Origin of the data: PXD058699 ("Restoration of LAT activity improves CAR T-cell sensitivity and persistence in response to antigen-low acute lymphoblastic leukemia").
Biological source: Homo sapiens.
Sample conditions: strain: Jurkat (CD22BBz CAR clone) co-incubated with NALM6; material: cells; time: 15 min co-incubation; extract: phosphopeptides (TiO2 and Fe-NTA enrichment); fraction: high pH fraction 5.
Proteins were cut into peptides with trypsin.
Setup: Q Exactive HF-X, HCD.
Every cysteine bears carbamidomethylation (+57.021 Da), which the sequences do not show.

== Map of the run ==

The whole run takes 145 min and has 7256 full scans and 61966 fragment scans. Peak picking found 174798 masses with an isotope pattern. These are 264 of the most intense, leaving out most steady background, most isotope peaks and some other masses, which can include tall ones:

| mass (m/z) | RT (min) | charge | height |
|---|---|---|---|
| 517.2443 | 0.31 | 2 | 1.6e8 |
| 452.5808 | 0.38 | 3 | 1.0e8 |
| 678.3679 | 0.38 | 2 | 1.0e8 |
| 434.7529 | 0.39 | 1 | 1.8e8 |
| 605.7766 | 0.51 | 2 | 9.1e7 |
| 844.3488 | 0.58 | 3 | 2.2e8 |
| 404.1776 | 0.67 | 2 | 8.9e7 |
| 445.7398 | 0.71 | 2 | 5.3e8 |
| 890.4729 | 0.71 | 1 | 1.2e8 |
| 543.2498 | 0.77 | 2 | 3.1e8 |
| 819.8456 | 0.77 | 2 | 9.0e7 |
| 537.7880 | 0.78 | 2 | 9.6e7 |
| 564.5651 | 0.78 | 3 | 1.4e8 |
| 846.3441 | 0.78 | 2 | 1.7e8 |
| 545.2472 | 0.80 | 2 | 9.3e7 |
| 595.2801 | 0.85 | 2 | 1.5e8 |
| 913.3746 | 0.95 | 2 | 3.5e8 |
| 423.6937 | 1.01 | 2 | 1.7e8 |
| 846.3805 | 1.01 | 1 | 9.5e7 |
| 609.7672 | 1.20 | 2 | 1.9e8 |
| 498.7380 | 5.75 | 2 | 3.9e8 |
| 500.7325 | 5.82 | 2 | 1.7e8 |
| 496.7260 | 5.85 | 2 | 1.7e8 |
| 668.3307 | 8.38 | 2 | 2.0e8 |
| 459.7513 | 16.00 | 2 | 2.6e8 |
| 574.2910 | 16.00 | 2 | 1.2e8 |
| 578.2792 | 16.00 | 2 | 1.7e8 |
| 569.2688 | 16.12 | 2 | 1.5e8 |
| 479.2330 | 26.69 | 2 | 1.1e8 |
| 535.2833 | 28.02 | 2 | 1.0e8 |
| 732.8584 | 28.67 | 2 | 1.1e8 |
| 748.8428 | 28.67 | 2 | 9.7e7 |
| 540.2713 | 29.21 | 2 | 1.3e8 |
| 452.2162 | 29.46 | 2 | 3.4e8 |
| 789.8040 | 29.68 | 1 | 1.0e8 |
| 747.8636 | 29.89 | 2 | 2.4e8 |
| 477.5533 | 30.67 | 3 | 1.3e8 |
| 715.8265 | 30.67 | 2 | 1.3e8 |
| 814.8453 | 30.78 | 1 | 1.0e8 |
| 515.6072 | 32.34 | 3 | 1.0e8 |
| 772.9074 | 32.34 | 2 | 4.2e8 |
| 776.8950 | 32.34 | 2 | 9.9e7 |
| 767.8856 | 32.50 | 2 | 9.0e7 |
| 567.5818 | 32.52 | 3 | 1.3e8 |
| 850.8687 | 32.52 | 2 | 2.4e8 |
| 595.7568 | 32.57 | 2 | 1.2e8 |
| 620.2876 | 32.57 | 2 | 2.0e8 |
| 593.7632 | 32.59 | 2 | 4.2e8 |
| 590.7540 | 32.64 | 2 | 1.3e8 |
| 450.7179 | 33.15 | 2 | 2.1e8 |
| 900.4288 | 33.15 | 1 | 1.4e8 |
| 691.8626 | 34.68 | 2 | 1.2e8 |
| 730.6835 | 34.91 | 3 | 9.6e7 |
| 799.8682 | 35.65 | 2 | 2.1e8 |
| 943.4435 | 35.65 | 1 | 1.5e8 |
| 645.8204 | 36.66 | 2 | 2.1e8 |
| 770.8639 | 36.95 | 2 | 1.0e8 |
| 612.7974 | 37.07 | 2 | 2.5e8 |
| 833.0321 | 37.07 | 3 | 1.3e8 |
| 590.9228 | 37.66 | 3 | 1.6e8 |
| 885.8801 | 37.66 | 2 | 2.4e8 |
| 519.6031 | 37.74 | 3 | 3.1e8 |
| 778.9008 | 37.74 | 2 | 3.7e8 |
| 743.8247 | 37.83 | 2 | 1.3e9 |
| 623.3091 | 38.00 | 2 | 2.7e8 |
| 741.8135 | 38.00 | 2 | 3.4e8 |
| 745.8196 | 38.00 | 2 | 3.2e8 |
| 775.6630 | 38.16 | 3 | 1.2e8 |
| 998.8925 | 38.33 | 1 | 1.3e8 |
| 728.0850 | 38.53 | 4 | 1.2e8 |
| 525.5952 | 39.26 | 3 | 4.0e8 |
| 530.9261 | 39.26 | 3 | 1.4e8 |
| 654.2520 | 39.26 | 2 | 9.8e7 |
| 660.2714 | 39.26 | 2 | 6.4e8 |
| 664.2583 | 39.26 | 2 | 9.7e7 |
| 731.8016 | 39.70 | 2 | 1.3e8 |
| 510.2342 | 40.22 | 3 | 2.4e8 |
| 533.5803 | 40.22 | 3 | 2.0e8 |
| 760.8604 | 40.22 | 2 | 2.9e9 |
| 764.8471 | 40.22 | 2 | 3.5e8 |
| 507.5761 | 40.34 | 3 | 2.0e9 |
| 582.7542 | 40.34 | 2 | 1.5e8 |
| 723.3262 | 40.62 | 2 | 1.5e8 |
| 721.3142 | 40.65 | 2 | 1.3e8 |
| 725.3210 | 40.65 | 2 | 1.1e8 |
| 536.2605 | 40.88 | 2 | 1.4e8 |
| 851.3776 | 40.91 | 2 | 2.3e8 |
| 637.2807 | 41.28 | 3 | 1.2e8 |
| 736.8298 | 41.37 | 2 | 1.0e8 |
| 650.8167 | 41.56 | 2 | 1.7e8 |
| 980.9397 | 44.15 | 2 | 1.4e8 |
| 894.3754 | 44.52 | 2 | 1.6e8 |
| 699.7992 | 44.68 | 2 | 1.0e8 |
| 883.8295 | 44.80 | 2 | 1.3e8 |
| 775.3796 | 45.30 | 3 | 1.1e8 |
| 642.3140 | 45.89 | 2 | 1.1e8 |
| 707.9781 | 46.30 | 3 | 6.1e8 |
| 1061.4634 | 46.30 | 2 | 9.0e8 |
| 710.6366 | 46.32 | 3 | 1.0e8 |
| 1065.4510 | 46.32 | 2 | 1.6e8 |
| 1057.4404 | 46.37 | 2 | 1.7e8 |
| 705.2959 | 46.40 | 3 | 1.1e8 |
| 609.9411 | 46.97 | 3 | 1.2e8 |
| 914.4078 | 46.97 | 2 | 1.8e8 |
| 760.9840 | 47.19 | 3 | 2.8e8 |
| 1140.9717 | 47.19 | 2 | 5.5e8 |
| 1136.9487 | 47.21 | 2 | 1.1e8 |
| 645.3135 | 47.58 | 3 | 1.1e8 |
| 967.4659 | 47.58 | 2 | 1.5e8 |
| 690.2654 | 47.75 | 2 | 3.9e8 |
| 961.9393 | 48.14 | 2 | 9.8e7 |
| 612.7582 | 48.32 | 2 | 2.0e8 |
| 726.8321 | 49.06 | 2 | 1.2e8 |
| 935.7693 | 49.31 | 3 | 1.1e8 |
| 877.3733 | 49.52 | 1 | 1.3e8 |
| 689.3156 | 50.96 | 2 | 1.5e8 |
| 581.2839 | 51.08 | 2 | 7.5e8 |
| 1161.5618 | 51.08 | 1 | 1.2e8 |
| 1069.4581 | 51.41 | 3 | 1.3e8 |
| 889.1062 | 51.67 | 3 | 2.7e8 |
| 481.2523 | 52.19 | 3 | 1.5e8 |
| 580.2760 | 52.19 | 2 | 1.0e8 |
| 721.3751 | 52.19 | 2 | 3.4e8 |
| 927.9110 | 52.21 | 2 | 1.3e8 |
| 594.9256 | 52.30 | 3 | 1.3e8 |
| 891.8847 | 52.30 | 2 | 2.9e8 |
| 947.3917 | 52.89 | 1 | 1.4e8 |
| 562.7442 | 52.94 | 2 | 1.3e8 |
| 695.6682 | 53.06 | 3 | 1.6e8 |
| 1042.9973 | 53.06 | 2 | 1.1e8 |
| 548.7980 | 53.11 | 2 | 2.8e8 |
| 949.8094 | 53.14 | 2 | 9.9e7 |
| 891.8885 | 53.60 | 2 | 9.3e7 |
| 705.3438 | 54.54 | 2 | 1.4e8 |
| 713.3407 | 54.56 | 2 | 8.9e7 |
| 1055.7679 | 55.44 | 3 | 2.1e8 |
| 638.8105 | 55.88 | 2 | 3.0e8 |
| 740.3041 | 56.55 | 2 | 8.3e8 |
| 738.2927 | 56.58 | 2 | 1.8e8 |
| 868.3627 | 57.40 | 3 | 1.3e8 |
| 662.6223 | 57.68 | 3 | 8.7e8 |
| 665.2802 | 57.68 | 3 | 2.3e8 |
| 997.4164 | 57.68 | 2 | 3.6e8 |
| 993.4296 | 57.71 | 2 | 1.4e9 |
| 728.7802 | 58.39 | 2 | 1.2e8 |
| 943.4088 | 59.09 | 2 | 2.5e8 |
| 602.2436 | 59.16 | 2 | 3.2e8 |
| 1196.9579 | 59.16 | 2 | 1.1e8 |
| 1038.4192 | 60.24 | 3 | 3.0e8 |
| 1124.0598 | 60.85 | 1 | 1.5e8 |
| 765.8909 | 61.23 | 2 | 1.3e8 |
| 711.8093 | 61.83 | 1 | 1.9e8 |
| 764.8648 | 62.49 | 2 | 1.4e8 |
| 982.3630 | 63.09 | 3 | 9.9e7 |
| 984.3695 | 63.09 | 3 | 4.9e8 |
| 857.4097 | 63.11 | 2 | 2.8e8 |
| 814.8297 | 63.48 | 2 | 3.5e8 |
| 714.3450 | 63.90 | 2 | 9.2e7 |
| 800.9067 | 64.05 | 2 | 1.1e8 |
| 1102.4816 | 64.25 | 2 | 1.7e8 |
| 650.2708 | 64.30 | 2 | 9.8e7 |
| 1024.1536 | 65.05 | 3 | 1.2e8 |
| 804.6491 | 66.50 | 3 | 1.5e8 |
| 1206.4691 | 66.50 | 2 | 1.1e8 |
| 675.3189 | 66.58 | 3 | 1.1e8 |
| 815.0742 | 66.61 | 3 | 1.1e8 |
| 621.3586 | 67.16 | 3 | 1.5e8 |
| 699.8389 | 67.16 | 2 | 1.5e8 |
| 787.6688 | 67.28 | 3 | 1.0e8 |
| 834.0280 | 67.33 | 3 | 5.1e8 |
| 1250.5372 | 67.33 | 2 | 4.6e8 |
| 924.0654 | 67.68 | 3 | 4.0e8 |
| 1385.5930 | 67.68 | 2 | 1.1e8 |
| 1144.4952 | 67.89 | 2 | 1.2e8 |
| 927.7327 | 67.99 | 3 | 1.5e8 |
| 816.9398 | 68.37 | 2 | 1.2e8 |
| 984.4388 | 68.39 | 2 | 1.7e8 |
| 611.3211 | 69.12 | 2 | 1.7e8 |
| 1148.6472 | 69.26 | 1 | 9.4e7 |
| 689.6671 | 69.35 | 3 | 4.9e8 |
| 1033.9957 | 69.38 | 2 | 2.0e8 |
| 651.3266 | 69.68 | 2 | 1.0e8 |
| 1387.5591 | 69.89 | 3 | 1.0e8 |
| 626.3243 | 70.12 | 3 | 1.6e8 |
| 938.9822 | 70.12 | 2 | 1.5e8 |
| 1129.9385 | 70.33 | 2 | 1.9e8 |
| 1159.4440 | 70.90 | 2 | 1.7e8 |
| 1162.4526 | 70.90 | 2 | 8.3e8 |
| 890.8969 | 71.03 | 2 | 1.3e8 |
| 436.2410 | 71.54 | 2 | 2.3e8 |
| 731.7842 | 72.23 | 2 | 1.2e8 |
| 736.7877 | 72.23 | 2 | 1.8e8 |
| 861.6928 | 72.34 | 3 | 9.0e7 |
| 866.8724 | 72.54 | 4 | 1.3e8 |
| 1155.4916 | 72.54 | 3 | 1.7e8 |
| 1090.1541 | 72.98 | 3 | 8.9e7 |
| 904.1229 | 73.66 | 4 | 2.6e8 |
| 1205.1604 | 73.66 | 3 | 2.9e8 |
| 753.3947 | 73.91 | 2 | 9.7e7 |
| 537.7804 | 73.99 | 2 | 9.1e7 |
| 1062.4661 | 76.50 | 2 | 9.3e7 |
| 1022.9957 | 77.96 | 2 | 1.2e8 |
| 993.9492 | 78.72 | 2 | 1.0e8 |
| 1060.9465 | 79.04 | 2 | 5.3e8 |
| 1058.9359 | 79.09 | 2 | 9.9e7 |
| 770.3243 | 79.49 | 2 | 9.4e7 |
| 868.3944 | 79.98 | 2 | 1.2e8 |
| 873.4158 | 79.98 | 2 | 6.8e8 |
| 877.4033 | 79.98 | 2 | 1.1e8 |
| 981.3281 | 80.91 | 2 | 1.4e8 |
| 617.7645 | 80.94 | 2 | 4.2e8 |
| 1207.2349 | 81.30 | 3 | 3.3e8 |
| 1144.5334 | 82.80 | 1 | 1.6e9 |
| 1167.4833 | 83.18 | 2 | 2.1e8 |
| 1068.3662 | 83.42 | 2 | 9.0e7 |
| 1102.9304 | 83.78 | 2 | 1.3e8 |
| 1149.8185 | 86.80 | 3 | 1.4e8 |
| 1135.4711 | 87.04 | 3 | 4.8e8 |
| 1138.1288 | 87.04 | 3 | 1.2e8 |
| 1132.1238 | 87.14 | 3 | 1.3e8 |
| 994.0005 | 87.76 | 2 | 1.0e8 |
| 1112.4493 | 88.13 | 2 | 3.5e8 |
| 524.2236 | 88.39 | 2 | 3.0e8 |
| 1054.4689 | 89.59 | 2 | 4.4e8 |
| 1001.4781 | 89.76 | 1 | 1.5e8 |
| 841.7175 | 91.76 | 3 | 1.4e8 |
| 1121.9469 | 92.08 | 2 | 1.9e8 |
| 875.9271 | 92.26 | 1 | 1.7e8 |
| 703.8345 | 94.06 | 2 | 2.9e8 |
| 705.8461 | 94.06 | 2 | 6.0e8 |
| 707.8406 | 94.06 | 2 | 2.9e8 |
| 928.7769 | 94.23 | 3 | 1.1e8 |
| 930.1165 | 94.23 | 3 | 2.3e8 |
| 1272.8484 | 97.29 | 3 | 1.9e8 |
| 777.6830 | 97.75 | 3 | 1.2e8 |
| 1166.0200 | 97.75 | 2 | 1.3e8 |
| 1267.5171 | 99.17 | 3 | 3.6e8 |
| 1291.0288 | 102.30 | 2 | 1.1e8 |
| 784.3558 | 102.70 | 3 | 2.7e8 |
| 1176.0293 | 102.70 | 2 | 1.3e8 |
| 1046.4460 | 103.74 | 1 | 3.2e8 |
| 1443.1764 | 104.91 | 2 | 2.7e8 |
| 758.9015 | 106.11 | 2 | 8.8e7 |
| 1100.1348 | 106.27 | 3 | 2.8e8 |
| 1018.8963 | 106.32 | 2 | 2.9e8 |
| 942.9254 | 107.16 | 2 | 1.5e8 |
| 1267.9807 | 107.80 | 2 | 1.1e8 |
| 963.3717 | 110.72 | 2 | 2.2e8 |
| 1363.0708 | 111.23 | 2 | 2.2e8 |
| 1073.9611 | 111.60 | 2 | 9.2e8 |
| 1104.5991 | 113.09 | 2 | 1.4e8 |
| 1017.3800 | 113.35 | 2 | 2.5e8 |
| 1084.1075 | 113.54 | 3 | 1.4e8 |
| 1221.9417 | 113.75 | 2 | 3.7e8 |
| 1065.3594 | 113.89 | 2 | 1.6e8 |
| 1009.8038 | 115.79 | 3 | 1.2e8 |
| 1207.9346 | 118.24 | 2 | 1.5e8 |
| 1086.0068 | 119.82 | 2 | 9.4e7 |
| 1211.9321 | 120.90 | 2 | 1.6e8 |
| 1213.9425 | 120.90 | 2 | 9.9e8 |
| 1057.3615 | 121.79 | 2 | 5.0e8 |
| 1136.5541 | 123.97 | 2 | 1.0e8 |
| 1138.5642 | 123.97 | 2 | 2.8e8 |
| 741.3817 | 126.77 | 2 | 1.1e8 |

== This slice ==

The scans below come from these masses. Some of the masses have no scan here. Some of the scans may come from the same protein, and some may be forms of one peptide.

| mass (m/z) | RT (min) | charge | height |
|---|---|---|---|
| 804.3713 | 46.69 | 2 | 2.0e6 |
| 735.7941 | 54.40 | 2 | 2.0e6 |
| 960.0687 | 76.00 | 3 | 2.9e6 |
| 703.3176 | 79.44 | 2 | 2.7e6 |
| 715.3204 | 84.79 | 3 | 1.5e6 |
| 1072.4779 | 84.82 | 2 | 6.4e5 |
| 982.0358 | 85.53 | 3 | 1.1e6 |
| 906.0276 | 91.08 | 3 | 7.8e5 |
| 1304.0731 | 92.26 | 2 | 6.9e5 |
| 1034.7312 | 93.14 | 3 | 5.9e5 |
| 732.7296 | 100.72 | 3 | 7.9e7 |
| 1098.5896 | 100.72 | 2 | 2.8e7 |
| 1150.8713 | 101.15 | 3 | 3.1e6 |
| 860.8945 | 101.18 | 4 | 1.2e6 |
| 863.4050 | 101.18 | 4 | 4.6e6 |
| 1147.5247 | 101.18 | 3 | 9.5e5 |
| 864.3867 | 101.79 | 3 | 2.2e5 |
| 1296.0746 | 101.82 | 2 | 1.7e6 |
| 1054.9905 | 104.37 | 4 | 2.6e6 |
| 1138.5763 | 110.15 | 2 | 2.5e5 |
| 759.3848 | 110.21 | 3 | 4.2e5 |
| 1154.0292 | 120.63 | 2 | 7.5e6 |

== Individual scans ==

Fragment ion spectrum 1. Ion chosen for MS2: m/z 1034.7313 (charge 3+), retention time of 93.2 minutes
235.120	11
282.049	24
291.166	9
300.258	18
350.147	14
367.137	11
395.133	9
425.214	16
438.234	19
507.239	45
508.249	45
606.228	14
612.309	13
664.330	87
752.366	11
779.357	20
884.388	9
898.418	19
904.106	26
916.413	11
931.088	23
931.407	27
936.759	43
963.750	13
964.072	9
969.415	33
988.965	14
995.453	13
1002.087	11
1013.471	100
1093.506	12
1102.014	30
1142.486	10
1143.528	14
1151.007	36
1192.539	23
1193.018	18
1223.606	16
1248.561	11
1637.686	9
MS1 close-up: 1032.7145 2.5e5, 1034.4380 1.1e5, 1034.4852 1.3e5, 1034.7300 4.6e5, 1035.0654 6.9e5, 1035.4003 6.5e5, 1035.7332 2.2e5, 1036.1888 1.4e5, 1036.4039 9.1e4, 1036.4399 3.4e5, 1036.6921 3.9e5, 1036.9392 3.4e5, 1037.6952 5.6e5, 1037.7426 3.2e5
Assignment: S(ph)GGLQT(ph)PECLS(ph)REGS(ph)PIPHDPEFGSK (highly likely)
Source protein: Forkhead box protein K1 (FOXK1, P85037)
Peak identities:
291.166 y3
438.234 y4
664.330 y6
779.357 y7
916.413 y8
1013.471 y9
507.239 y9^2
1223.606 y11
612.309 y11^2
282.049 b3
395.133 b4
995.453 y9-18
1151.007 y20-98^2
425.214 b5-98
606.228 b6-98
367.137 a4
235.120 int(PH)
350.147 int(PHD)

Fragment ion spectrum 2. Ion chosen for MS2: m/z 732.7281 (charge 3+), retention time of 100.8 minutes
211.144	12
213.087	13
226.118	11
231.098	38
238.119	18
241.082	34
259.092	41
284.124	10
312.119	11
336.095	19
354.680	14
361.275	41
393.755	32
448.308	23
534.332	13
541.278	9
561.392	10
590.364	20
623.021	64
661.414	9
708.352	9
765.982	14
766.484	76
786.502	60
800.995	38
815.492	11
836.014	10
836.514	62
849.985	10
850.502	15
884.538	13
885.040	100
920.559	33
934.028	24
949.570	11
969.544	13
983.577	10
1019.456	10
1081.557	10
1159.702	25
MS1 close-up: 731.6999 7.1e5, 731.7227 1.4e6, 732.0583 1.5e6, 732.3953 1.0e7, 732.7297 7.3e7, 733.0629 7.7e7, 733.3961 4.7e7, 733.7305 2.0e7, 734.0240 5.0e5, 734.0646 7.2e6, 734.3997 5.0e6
Assignment: EEAPAS(ph)PLR(+6)PLYPQISPLK(+4) (almost certain)
Source protein: Forkhead box protein K1 (FOXK1, P85037)
Peak identities:
361.275 y3
448.308 y4
561.392 y5
786.502 y7
393.755 y7^2
949.570 y8
1159.702 y10
661.414 y11^2
766.484 y13^2
849.985 y14^2
934.028 y16^2
623.021 y16^3
969.544 y17^2
259.092 b2
800.995 y14-98^2
836.514 y15-98^2
885.040 y16-98^2
920.559 y17-98^2
241.082 b2-18
312.119 b3-18
1019.456 b9-18
231.098 a2
211.144 int(PL)
226.118 int(PQ)
336.095 int(PAS(ph))
708.352 int(PAS(ph)PLR(+6))

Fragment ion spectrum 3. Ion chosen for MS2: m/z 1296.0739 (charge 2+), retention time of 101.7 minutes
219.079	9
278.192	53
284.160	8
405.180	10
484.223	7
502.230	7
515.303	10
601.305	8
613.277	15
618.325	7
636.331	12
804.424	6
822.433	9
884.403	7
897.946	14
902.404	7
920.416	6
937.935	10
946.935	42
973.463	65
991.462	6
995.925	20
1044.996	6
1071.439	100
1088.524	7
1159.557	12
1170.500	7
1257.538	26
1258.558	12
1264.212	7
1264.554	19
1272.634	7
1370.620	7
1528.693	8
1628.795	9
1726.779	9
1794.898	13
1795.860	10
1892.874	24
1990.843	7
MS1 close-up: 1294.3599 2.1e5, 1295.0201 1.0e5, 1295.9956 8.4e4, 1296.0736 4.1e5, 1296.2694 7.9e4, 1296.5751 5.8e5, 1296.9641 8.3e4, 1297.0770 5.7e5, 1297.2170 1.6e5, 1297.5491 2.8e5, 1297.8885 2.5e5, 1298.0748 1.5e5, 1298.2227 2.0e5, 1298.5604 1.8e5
Assignment: SMVSPVPS(ph)PTGTISVPNSCPAS(ph)PR(+6) (almost certain)
Source protein: Forkhead box protein K1 (FOXK1, P85037)
Peak identities:
278.192 y2
613.277 y5
1071.439 y9
1170.500 y10
1257.538 y11
1370.620 y12
1528.693 y14
1726.779 y16
1990.843 y18
995.925 y18^2
219.079 b2
405.180 b4
502.230 b5
601.305 b6
515.303 y5-98
973.463 y9-98
1159.557 y11-98
1272.634 y12-98
1892.874 y18-98
946.935 y18-98^2
1044.996 y20-98^2
1088.524 y21-98^2
484.223 b5-18
284.160 int(VSP)

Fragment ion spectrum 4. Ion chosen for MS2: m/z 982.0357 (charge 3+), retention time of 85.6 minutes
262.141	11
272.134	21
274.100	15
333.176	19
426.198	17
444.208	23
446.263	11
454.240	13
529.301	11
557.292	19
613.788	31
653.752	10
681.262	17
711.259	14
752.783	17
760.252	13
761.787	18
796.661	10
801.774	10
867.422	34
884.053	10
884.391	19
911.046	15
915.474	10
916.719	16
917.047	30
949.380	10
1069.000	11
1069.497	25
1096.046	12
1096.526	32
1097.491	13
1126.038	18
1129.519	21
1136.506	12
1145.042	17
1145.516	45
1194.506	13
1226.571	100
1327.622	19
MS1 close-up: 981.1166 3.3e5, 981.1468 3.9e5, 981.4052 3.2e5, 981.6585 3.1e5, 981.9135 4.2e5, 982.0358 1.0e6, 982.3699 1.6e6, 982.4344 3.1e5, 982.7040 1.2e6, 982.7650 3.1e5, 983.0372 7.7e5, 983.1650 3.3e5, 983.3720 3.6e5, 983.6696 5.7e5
Assignment: RDS(ph)LEKES(ph)S(ph)DDDTPFDGSNYLADK (highly likely)
Source protein: C-myc promoter-binding protein (DENND4A, Q7Z401)
Peak identities:
262.141 y2
333.176 y3
446.263 y4
867.422 y8
1129.519 y10
1226.571 y11
613.788 y11^2
1327.622 y12
272.134 b2
681.262 b5
454.240 b4-98
760.252 b12-98^2
949.380 precursor-98^3

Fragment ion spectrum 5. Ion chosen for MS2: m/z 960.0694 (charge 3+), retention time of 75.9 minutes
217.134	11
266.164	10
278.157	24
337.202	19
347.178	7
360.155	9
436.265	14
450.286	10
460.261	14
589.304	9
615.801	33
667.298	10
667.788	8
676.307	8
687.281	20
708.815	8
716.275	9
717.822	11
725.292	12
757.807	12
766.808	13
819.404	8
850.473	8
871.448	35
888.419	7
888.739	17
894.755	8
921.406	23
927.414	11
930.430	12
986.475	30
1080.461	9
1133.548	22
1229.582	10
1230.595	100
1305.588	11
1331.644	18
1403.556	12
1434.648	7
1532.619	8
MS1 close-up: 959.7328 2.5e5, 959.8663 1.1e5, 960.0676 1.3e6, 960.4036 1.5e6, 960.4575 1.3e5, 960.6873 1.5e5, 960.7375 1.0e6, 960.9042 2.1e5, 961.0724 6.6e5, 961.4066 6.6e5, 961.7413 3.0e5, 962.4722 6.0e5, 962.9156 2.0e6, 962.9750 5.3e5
Assignment: R(+6)DS(ph)LEK(+4)ES(ph)SDDDTPFDGSNYLADK(+4) (about even); R(+6)DS(ph)LEK(+4)ESS(ph)DDDTPFDGSNYLADK(+4) (about even)
Source protein: C-myc promoter-binding protein (DENND4A, Q7Z401)
Peak identities, taking the likeliest candidate:
266.164 y2
337.202 y3
450.286 y4
871.448 y8
986.475 y9
1133.548 y10
1230.595 y11
615.801 y11^2
1331.644 y12
278.157 b2
687.281 b5
819.404 b6
217.134 y4-17^2
347.178 b3-98
460.261 b4-98
589.304 b5-98
850.473 b7-98
930.430 b7-18
667.788 b11-98^2
725.292 b12-98^2
927.414 precursor-98^3
360.155 int(PFD)

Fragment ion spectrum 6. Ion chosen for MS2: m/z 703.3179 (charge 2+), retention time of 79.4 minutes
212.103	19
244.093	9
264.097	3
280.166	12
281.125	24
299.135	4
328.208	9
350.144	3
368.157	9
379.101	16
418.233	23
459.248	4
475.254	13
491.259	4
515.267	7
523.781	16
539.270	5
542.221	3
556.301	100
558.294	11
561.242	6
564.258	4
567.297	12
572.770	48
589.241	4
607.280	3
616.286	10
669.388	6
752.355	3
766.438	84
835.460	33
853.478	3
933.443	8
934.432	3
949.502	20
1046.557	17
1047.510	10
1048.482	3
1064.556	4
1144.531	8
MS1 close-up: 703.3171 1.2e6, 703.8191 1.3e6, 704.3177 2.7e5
Assignment: SSSPNS(ph)PLPMFR(+6) (almost certain)
Source protein: C-myc promoter-binding protein (DENND4A, Q7Z401)
Peak identities:
328.208 y2
459.248 y3
556.301 y4
669.388 y5
766.438 y6
933.443 y7
1144.531 y9
572.770 y9^2
616.286 y10^2
539.270 y4-17
835.460 y7-98
418.233 y7-98^2
949.502 y8-98
475.254 y8-98^2
1046.557 y9-98
523.781 y9-98^2
564.258 y9-17^2
567.297 y10-98^2
607.280 y10-18^2
244.093 b3-18
542.221 b6-98
752.355 b8-98
212.103 int(PN)
281.125 int(SPN-18)
299.135 int(SPN)
379.101 int(PNS(ph))
589.241 int(PNS(ph)PL)

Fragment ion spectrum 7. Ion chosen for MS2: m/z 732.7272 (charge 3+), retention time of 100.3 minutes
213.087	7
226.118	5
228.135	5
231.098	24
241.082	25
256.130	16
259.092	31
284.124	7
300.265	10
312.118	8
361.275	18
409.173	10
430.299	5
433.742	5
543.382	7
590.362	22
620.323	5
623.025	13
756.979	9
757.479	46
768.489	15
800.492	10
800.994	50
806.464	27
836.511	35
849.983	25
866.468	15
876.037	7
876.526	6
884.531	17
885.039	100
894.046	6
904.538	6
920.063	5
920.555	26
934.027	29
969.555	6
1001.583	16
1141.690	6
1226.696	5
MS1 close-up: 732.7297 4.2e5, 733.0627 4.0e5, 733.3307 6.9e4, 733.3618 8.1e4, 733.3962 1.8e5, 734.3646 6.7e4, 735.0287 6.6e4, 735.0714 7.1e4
The same precursor as scan 2 and at about the same time. A modification may sit on another residue here, which would move the fragments between the two sites. Shared peaks include that scan's b2, y3, y14^2, y16^2, y16^3 and y17^2.
Assignment: EEAPASPLR(+6)PLYPQIS(ph)PLK(+4) (almost certain)
Source protein: Forkhead box protein K1 (FOXK1, P85037)
Peak identities:
361.275 y3
866.468 y7
433.742 y7^2
806.464 y13^2
849.983 y14^2
934.027 y16^2
623.025 y16^3
969.555 y17^2
259.092 b2
430.299 y4-98
256.130 y4-17^2
543.382 y5-98
768.489 y7-98
1141.690 y10-98
757.479 y13-98^2
800.994 y14-98^2
836.511 y15-98^2
885.039 y16-98^2
920.555 y17-98^2
241.082 b2-18
312.118 b3-18
409.173 b4-18
231.098 a2
226.118 int(PQ)

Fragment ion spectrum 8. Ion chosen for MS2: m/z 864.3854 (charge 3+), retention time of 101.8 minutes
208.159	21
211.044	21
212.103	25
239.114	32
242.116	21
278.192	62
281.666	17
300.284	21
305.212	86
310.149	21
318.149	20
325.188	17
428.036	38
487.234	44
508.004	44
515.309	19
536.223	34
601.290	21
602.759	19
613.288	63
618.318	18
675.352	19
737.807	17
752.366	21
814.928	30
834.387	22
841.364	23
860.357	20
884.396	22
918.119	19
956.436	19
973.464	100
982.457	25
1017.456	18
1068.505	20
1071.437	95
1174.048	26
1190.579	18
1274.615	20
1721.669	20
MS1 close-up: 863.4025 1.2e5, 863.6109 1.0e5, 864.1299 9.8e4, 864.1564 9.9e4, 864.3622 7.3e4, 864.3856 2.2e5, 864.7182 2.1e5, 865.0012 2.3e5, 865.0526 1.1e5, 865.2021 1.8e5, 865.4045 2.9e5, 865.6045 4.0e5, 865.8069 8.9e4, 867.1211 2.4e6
Assignment: SMVSPVPS(ph)PTGTISVPNSCPAS(ph)PR(+6) (less likely); SMVS(ph)PVPSPTGTISVPNSCPAS(ph)PR(+6) (less likely); SMVSPVPSPTGTIS(ph)VPNSCPAS(ph)PR(+6) (less likely); SMVSPVPSPTGT(ph)ISVPNSCPAS(ph)PR(+6) (less likely)
Source protein: Forkhead box protein K1 (FOXK1, P85037)
Peak identities, taking the likeliest candidate:
278.192 y2
613.288 y5
860.357 y7
1071.437 y9
536.223 y9^2
318.149 b3
515.309 y5-98
973.464 y9-98
487.234 y9-98^2
212.103 int(PN)

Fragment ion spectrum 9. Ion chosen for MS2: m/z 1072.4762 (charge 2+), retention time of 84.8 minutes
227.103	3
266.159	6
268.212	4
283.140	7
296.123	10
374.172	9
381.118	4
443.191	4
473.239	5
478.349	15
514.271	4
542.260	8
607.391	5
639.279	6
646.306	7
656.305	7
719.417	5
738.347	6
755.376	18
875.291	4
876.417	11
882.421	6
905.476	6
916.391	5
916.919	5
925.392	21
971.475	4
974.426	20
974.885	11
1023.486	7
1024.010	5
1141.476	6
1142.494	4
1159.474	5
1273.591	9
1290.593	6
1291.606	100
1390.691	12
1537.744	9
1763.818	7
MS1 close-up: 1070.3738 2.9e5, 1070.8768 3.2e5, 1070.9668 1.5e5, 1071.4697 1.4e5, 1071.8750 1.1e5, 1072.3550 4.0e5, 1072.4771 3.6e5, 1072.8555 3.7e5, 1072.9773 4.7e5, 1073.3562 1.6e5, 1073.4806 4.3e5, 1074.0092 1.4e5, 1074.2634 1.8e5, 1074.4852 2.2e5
Assignment: NVS(ph)PEFVPCEGEGGFGLHK(+4) (highly likely)
Source protein: Centrosomal protein of 152 kDa (CEP152, O94986)
Peak identities:
719.417 y7
905.476 y9
1291.606 y12
646.306 y12^2
1390.691 y13
1537.744 y14
1763.818 y16
882.421 y16^2
381.118 b3
1273.591 y12-18
283.140 b3-98
656.305 b6-98
755.376 b7-98
1023.486 precursor-98^2
227.103 int(PE)
374.172 int(PEF)
473.239 int(PEFV)

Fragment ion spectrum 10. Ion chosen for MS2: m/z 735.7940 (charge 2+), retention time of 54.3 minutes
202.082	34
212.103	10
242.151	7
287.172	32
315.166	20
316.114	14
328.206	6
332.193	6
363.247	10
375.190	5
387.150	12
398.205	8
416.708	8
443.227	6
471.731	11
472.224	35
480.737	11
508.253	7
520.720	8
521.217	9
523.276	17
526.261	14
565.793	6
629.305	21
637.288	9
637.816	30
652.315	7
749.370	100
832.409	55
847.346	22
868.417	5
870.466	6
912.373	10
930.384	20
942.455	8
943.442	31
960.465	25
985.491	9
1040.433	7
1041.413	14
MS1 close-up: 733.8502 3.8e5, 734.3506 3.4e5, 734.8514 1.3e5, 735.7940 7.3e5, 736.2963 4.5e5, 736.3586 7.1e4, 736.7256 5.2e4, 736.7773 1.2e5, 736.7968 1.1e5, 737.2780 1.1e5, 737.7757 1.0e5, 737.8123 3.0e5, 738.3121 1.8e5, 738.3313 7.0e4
Assignment: SGGLQT(ph)PECLS(ph)R(+6) (almost certain)
Source protein: Forkhead box protein K1 (FOXK1, P85037)
Peak identities:
847.346 y6
202.082 b3
315.166 b4
443.227 b5
363.247 y3-98
523.276 y4-98
652.315 y5-98
749.370 y6-98
375.190 y6-98^2
930.384 y7-98
526.261 b6-98
912.373 b9-98
287.172 a4

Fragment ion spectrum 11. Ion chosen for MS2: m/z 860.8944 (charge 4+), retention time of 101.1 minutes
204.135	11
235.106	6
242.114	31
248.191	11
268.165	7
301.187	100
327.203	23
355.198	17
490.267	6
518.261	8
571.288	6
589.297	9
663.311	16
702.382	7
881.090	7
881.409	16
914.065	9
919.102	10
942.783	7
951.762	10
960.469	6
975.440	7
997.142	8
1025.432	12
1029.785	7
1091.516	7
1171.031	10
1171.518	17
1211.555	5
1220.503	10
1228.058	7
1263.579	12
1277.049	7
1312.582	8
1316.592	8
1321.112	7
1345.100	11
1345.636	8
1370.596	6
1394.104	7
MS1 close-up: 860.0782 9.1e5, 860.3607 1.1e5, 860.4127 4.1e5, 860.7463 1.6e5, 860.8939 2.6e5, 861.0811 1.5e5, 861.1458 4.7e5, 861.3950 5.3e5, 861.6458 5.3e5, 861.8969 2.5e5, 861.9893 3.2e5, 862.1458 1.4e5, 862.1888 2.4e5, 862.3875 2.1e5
Assignment: SPGLYAIGYEECIERPLS(ph)PHMEQSSLDPGK (highly likely)
Source protein: Myb/SANT-like DNA-binding domain-containing protein 2 (MSANTD2, Q6P1R3)
Peak identities:
204.135 y2
301.187 y3
960.469 y9
663.311 y12^2
242.114 b3
355.198 b4
518.261 b5
589.297 b6
702.382 b7
1321.112 y23-98^2
571.288 b6-18
327.203 a4
490.267 a5
235.106 int(YA)
268.165 int(PGL)

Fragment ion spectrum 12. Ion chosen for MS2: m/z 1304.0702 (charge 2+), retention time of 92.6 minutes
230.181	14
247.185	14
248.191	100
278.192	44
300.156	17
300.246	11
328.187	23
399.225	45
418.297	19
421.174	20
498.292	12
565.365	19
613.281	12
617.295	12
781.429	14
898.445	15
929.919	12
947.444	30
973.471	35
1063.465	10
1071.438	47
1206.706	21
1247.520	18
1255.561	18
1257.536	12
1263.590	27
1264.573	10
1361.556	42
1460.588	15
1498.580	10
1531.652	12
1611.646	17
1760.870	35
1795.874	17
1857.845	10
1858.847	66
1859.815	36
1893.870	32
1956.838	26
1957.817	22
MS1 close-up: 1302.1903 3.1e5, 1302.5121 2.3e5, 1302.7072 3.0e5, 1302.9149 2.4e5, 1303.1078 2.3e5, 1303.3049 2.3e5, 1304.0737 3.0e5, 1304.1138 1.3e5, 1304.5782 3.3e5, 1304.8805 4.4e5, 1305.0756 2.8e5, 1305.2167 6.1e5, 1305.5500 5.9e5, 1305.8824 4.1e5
Compared with scan 3, this peptide measures about 15.99 Da heavier. The peaks in common include scan 3's y2, y5, y9 and y11. Moved by the same mass: scan 3's b4 to 421.174, b6 to 617.295.
Assignment: SM(ox)VSPVPS(ph)PTGTISVPNSCPAS(ph)PR(+6) (about even); SM(ox)VSPVPSPTGT(ph)ISVPNSCPAS(ph)PR(+6) (less likely); SM(ox)VSPVPSPT(ph)GTISVPNSCPAS(ph)PR(+6) (less likely)
Source protein: Forkhead box protein K1 (FOXK1, P85037)
Peak identities, taking the likeliest candidate:
278.192 y2
613.281 y5
1071.438 y9
1257.536 y11
421.174 b4
617.295 b6

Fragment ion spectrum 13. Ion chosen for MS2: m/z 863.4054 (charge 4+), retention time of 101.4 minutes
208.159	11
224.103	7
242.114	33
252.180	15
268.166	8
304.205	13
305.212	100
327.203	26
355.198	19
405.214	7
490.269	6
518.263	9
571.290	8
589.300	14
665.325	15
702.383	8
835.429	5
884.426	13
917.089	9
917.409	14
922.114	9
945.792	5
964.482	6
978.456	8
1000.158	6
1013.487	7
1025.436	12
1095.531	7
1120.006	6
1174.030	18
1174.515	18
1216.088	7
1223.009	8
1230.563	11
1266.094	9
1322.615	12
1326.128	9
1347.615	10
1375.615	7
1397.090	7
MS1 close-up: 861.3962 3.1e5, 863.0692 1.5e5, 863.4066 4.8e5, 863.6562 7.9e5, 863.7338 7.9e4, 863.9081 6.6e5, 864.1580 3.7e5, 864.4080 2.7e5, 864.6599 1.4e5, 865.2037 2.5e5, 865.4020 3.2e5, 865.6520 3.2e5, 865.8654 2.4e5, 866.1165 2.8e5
Compared with scan 11, the neutral mass is about 10.04 Da heavier. The peaks in common include scan 11's b3, b4, b5, b6 and b7.
Assignment: SPGLYAIGYEECIER(+6)PLS(ph)PHMEQSSLDPGK(+4) (highly likely)
Source protein: Myb/SANT-like DNA-binding domain-containing protein 2 (MSANTD2, Q6P1R3)
Peak identities:
208.159 y2
305.212 y3
964.482 y9
1095.531 y10
665.325 y12^2
917.089 y23^3
978.456 y25^3
242.114 b3
355.198 b4
518.263 b5
589.300 b6
702.383 b7
1216.088 y21-98^2
1326.128 y23-98^2
224.103 b3-18
571.290 b6-18
327.203 a4
490.269 a5
268.166 int(PGL)
405.214 int(GLYA)

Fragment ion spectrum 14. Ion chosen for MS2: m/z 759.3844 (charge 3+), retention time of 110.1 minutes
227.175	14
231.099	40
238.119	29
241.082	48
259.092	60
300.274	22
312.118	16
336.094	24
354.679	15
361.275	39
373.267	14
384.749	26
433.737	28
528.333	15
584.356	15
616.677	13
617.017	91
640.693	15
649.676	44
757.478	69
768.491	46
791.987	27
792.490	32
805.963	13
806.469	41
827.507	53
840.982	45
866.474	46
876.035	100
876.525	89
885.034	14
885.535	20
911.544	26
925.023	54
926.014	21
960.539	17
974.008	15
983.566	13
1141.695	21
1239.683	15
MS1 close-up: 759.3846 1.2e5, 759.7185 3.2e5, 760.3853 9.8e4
Compared with scan 2, this peptide measures about 79.97 Da heavier. Shared peaks include that scan's b2 and y3. Shifted by that mass, divided by the ion's charge: scan 2's y7 to 866.474, y7^2 to 433.737, y10 to 1239.683, y13^2 to 806.469, y16^2 to 974.008.
Assignment: EEAPAS(ph)PLR(+6)PLYPQIS(ph)PLK(+4) (highly likely)
Source protein: Forkhead box protein K1 (FOXK1, P85037)
Peak identities:
361.275 y3
866.474 y7
433.737 y7^2
1239.683 y10
806.469 y13^2
974.008 y16^2
649.676 y16^3
259.092 b2
768.491 y7-98
384.749 y7-98^2
1141.695 y10-98
757.478 y13-98^2
840.982 y14-98^2
925.023 y16-98^2
960.539 y17-98^2
241.082 b2-18
312.118 b3-18
231.099 a2
336.094 int(PAS(ph))
373.267 int(PLR(+6))

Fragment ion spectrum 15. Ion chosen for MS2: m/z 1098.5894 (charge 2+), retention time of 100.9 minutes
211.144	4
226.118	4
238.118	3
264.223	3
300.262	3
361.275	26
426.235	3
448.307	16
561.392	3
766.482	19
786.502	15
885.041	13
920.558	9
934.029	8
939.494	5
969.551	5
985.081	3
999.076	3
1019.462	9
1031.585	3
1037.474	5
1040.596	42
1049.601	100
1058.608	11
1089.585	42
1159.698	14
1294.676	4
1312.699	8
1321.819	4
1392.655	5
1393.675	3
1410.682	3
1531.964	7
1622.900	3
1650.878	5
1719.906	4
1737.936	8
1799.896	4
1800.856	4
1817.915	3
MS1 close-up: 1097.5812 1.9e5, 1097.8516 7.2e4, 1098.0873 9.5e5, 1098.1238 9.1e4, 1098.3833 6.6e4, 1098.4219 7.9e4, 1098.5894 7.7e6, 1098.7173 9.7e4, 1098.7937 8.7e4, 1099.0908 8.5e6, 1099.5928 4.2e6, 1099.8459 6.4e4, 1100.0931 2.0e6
Same neutral mass as scan 2, in a different charge state and at about the same time. The peaks in common include scan 2's y3, y4, y5, y7, y10, y13^2, y16^2 and y17^2.
Assignment: EEAPAS(ph)PLR(+6)PLYPQISPLK(+4) (almost certain)
Source protein: Forkhead box protein K1 (FOXK1, P85037)
Peak identities:
264.223 y2
361.275 y3
448.307 y4
561.392 y5
786.502 y7
1159.698 y10
1321.819 y11
1531.964 y13
766.482 y13^2
934.029 y16^2
969.551 y17^2
1037.474 b9
1410.682 b12
885.041 y16-98^2
920.558 y17-98^2
985.081 y18-98^2
939.494 b9-98
1019.462 b9-18
1312.699 b12-98
1392.655 b12-18
1650.878 b15-98
1737.936 b16-98
1817.915 b16-18
1049.601 precursor-98^2
1089.585 precursor-18^2
211.144 int(PL)
226.118 int(PQ)
426.235 int(PQIS)

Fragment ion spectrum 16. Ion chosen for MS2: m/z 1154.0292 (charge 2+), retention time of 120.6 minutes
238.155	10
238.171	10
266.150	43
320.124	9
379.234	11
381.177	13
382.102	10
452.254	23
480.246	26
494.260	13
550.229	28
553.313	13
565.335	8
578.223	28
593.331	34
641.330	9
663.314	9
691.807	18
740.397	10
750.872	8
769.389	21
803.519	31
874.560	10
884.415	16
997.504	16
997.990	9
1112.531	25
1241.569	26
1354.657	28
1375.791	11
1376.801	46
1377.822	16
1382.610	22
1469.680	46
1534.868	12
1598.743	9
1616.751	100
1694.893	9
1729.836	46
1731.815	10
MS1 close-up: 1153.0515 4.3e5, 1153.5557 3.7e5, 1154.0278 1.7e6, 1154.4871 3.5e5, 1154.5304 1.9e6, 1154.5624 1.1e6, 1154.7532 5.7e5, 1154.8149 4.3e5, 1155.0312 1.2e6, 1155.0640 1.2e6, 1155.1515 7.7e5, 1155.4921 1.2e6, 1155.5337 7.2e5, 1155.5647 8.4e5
Assignment: VDS(ph)PVIFDLEDLDSETDVSK(+4) (almost certain)
Source protein: C-myc promoter-binding protein (DENND4A, Q7Z401)
Peak identities:
238.171 y2
553.313 y5
769.389 y7
884.415 y8
997.504 y9
1112.531 y10
1241.569 y11
1354.657 y12
1469.680 y13
1616.751 y14
1729.836 y15
382.102 b3
578.223 b5
1598.743 y14-18
997.990 y18-98^2
381.177 b4-98
480.246 b5-98
593.331 b6-98
740.397 b7-98
550.229 a5

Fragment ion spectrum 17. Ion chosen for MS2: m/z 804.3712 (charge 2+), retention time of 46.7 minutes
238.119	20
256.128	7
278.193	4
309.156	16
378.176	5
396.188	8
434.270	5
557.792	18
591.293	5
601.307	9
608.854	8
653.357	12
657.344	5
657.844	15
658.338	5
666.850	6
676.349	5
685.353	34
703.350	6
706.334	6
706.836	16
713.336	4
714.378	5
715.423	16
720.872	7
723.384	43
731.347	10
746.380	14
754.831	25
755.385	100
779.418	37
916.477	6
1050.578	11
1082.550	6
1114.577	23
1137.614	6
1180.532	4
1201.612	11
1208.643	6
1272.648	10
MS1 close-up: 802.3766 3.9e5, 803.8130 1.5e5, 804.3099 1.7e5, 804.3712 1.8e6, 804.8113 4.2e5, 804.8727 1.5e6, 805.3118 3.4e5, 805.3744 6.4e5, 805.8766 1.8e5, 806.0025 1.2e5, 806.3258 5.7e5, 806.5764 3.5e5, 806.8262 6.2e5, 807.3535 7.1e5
Assignment: S(ph)APASPTHPGLM(ox)SPR(+6) (almost certain)
Source protein: Forkhead box protein K1 (FOXK1, P85037)
Peak identities:
278.193 y2
779.418 y7
916.477 y8
1114.577 y10
557.792 y10^2
1201.612 y11
601.307 y11^2
1272.648 y12
685.353 y13^2
720.872 y14^2
715.423 y7-64
1050.578 y10-64
1137.614 y11-64
1208.643 y12-64
653.357 y13-64^2
676.349 y13-18^2
238.119 b3-98
309.156 b4-98
396.188 b5-98
731.347 b8-98
755.385 precursor-98^2
256.128 int(PAS)
591.293 int(PASPTH)

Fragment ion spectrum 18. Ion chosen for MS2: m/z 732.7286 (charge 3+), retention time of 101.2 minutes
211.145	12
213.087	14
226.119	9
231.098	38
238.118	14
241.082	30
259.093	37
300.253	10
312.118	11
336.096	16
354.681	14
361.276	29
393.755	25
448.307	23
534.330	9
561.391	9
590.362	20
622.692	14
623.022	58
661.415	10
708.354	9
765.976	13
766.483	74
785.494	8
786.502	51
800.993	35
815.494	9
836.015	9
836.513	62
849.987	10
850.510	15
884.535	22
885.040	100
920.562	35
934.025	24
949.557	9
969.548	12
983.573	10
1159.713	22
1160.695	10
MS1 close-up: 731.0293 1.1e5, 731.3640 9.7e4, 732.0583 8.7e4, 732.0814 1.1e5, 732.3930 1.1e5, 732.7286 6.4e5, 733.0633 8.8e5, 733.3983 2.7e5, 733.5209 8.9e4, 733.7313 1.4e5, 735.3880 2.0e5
The same neutral mass as scan 15, at another charge and at about the same time. Recurring here: that scan's y3, y4, y5, y7, y10, y13^2, y16^2 and y17^2.
Assignment: EEAPAS(ph)PLR(+6)PLYPQISPLK(+4) (almost certain)
Source protein: Forkhead box protein K1 (FOXK1, P85037)
Peak identities:
361.276 y3
448.307 y4
561.391 y5
786.502 y7
393.755 y7^2
949.557 y8
1159.713 y10
661.415 y11^2
766.483 y13^2
849.987 y14^2
934.025 y16^2
623.022 y16^3
969.548 y17^2
259.093 b2
800.993 y14-98^2
836.513 y15-98^2
885.040 y16-98^2
920.562 y17-98^2
241.082 b2-18
312.118 b3-18
231.098 a2
211.145 int(PL)
226.119 int(PQ)
336.096 int(PAS(ph))
708.354 int(PAS(ph)PLR(+6))

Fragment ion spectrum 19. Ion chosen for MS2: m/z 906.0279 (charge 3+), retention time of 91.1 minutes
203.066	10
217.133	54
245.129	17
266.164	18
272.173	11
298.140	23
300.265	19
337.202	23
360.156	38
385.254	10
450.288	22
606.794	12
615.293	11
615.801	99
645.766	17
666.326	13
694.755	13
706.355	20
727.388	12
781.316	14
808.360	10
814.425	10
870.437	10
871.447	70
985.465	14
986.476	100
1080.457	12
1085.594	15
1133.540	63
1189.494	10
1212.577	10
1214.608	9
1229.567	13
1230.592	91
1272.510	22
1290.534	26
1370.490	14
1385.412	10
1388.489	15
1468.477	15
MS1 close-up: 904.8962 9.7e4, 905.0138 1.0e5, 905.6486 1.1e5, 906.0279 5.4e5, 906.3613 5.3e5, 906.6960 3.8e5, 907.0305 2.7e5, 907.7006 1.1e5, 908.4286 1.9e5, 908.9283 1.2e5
Assignment: DSLEK(+4)ES(ph)S(ph)DDDTPFDGSNYLADK(+4) (highly likely)
Source protein: C-myc promoter-binding protein (DENND4A, Q7Z401)
Peak identities:
266.164 y2
337.202 y3
450.288 y4
727.388 y6
814.425 y7
871.447 y8
986.476 y9
1133.540 y10
1230.592 y11
615.801 y11^2
666.326 y12^2
203.066 b2
706.355 b6
217.133 y4-17^2
1212.577 y11-18
606.794 y11-18^2
298.140 b3-18
1388.489 b12-98
1468.477 b12-18
694.755 b12-98^2
245.129 int(PF)
360.156 int(PFD)

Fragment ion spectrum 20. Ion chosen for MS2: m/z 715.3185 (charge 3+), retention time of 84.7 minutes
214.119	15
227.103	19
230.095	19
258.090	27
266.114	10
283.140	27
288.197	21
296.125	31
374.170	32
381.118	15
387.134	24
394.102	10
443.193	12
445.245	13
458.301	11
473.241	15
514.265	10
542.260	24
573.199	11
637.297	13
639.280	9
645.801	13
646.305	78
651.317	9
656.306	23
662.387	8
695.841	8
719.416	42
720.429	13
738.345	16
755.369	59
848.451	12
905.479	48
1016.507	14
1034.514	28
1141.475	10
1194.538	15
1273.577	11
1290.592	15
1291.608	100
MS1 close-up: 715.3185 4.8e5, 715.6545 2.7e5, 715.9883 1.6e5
Same neutral mass as scan 9, in a different charge state and at about the same time. Shared peaks include scan 9's b3, y7, y9, y12 and y12^2.
Assignment: NVS(ph)PEFVPCEGEGGFGLHK(+4) (almost certain)
Source protein: Centrosomal protein of 152 kDa (CEP152, O94986)
Peak identities:
288.197 y2
458.301 y4
662.387 y6
719.416 y7
848.451 y8
905.479 y9
1034.514 y10
1194.538 y11
1291.608 y12
646.305 y12^2
695.841 y13^2
214.119 b2
381.118 b3
1016.507 y10-18
1273.577 y12-18
637.297 y12-18^2
283.140 b3-98
656.306 b6-98
755.369 b7-98
227.103 int(PE)
230.095 int(PC-28)
258.090 int(PC)
374.170 int(PEF)
387.134 int(PCE)
394.102 int(S(ph)PE)
473.241 int(PEFV)
573.199 int(PCEGE)

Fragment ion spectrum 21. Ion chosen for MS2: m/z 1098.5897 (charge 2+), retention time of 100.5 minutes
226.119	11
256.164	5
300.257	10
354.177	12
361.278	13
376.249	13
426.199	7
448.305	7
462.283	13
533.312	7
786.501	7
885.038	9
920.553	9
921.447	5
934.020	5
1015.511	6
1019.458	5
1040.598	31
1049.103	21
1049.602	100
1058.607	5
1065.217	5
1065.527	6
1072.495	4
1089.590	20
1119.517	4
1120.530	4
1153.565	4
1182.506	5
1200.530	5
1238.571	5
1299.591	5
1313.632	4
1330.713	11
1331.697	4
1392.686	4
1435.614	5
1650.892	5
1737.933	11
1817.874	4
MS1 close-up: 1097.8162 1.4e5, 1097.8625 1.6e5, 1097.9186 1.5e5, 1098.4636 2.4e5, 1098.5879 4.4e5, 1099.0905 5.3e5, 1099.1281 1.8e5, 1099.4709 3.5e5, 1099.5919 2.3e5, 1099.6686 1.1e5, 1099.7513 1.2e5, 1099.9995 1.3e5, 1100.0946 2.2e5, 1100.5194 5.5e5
The same precursor as scan 15 and at about the same time. The peaks in common include that scan's y3, y4, y7 and y16^2.
Assignment: EEAPAS(ph)PLR(+6)PLYPQISPLK(+4) (more likely than not)
Source protein: Forkhead box protein K1 (FOXK1, P85037), if the peptide is right
Peak identities:
361.278 y3
448.305 y4
786.501 y7
934.020 y16^2
885.038 y16-98^2
920.553 y17-98^2
1019.458 b9-18
1392.686 b12-18
1650.892 b15-98
1737.933 b16-98
1817.874 b16-18
1049.602 precursor-98^2
1089.590 precursor-18^2
226.119 int(PQ)

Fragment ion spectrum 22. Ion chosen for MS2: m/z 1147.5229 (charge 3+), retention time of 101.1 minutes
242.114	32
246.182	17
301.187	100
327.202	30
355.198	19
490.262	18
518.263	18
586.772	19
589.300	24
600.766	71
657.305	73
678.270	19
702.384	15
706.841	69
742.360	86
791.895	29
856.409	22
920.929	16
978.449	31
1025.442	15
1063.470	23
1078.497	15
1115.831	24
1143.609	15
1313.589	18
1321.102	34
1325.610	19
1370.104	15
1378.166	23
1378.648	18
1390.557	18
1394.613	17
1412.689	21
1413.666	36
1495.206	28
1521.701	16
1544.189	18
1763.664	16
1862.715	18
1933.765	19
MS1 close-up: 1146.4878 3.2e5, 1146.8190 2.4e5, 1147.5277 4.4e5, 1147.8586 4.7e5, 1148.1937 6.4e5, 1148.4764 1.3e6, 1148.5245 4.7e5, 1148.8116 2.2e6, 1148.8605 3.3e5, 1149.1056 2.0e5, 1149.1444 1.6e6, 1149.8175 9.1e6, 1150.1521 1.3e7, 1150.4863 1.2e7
The same neutral mass as scan 11, in a different charge state and at about the same time. The peaks in common include that scan's b3, b4, b5, b6, b7 and y3.
Assignment: SPGLYAIGYEECIERPLS(ph)PHMEQSSLDPGK (more likely than not); SPGLYAIGYEECIERPLSPHMEQSS(ph)LDPGK (less likely); SPGLYAIGYEECIERPLSPHMEQS(ph)SLDPGK (less likely)
Source protein: Myb/SANT-like DNA-binding domain-containing protein 2 (MSANTD2, Q6P1R3)
Peak identities, taking the likeliest candidate:
301.187 y3
1325.610 y12
1370.104 y23^2
242.114 b3
355.198 b4
518.263 b5
589.300 b6
702.384 b7
920.929 y16-18^2
1321.102 y23-98^2
1521.701 b27-98^2
327.202 a4

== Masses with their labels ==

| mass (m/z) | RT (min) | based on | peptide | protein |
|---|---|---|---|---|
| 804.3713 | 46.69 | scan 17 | S(ph)APASPTHPGLM(ox)SPR(+6) | FOXK1 |
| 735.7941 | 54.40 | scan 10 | SGGLQT(ph)PECLS(ph)R(+6) | FOXK1 |
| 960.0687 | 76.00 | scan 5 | R(+6)DS(ph)LEK(+4)ES(ph)SDDDTPFDGSNYLADK(+4) (site uncertain) | DENND4A |
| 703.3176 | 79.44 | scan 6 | SSSPNS(ph)PLPMFR(+6) | DENND4A |
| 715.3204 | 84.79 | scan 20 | NVS(ph)PEFVPCEGEGGFGLHK(+4) | CEP152 |
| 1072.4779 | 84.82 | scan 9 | NVS(ph)PEFVPCEGEGGFGLHK(+4) | CEP152 |
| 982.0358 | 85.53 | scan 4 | RDS(ph)LEKES(ph)S(ph)DDDTPFDGSNYLADK | DENND4A |
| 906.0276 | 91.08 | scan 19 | DSLEK(+4)ES(ph)S(ph)DDDTPFDGSNYLADK(+4) | DENND4A |
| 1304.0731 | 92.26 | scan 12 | SM(ox)VSPVPS(ph)PTGTISVPNSCPAS(ph)PR(+6) (site uncertain) | FOXK1 |
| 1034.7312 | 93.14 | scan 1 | S(ph)GGLQT(ph)PECLS(ph)REGS(ph)PIPHDPEFGSK | FOXK1 |
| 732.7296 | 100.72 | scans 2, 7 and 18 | EEAPAS(ph)PLR(+6)PLYPQISPLK(+4) | FOXK1 |
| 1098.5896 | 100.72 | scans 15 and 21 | EEAPAS(ph)PLR(+6)PLYPQISPLK(+4) | FOXK1 |
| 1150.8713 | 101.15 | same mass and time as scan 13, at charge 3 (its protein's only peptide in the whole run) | SPGLYAIGYEECIER(+6)PLS(ph)PHMEQSSLDPGK(+4) | MSANTD2 (rests on one peptide) |
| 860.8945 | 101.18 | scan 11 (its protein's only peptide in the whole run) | SPGLYAIGYEECIERPLS(ph)PHMEQSSLDPGK | MSANTD2 (rests on one peptide) |
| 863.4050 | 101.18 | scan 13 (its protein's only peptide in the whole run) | SPGLYAIGYEECIER(+6)PLS(ph)PHMEQSSLDPGK(+4) | MSANTD2 (rests on one peptide) |
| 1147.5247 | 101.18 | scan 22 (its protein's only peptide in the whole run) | SPGLYAIGYEECIERPLS(ph)PHMEQSSLDPGK (site uncertain) | MSANTD2 (rests on one peptide) |
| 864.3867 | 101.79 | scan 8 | SMVSPVPS(ph)PTGTISVPNSCPAS(ph)PR(+6) (site uncertain) | FOXK1 |
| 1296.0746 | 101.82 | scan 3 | SMVSPVPS(ph)PTGTISVPNSCPAS(ph)PR(+6) | FOXK1 |
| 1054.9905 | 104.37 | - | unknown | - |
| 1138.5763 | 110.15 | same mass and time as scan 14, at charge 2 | EEAPAS(ph)PLR(+6)PLYPQIS(ph)PLK(+4) | FOXK1 |
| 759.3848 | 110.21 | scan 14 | EEAPAS(ph)PLR(+6)PLYPQIS(ph)PLK(+4) | FOXK1 |
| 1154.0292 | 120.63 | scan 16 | VDS(ph)PVIFDLEDLDSETDVSK(+4) | DENND4A |

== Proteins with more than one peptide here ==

- Scans 1, 2, 3, 7, 8, 10, 12, 14, 15, 17 and 18: 5 peptides of Forkhead box protein K1 (FOXK1, P85037). These scans cover residues 208-226, 236-259 and 416-456 of its 733 residues. Scan 21 may belong here too.
- Scans 4, 5, 6, 16 and 19: 4 peptides of C-myc promoter-binding protein (DENND4A, Q7Z401). These scans cover residues 726-737 and 1091-1134 of its 1863 residues.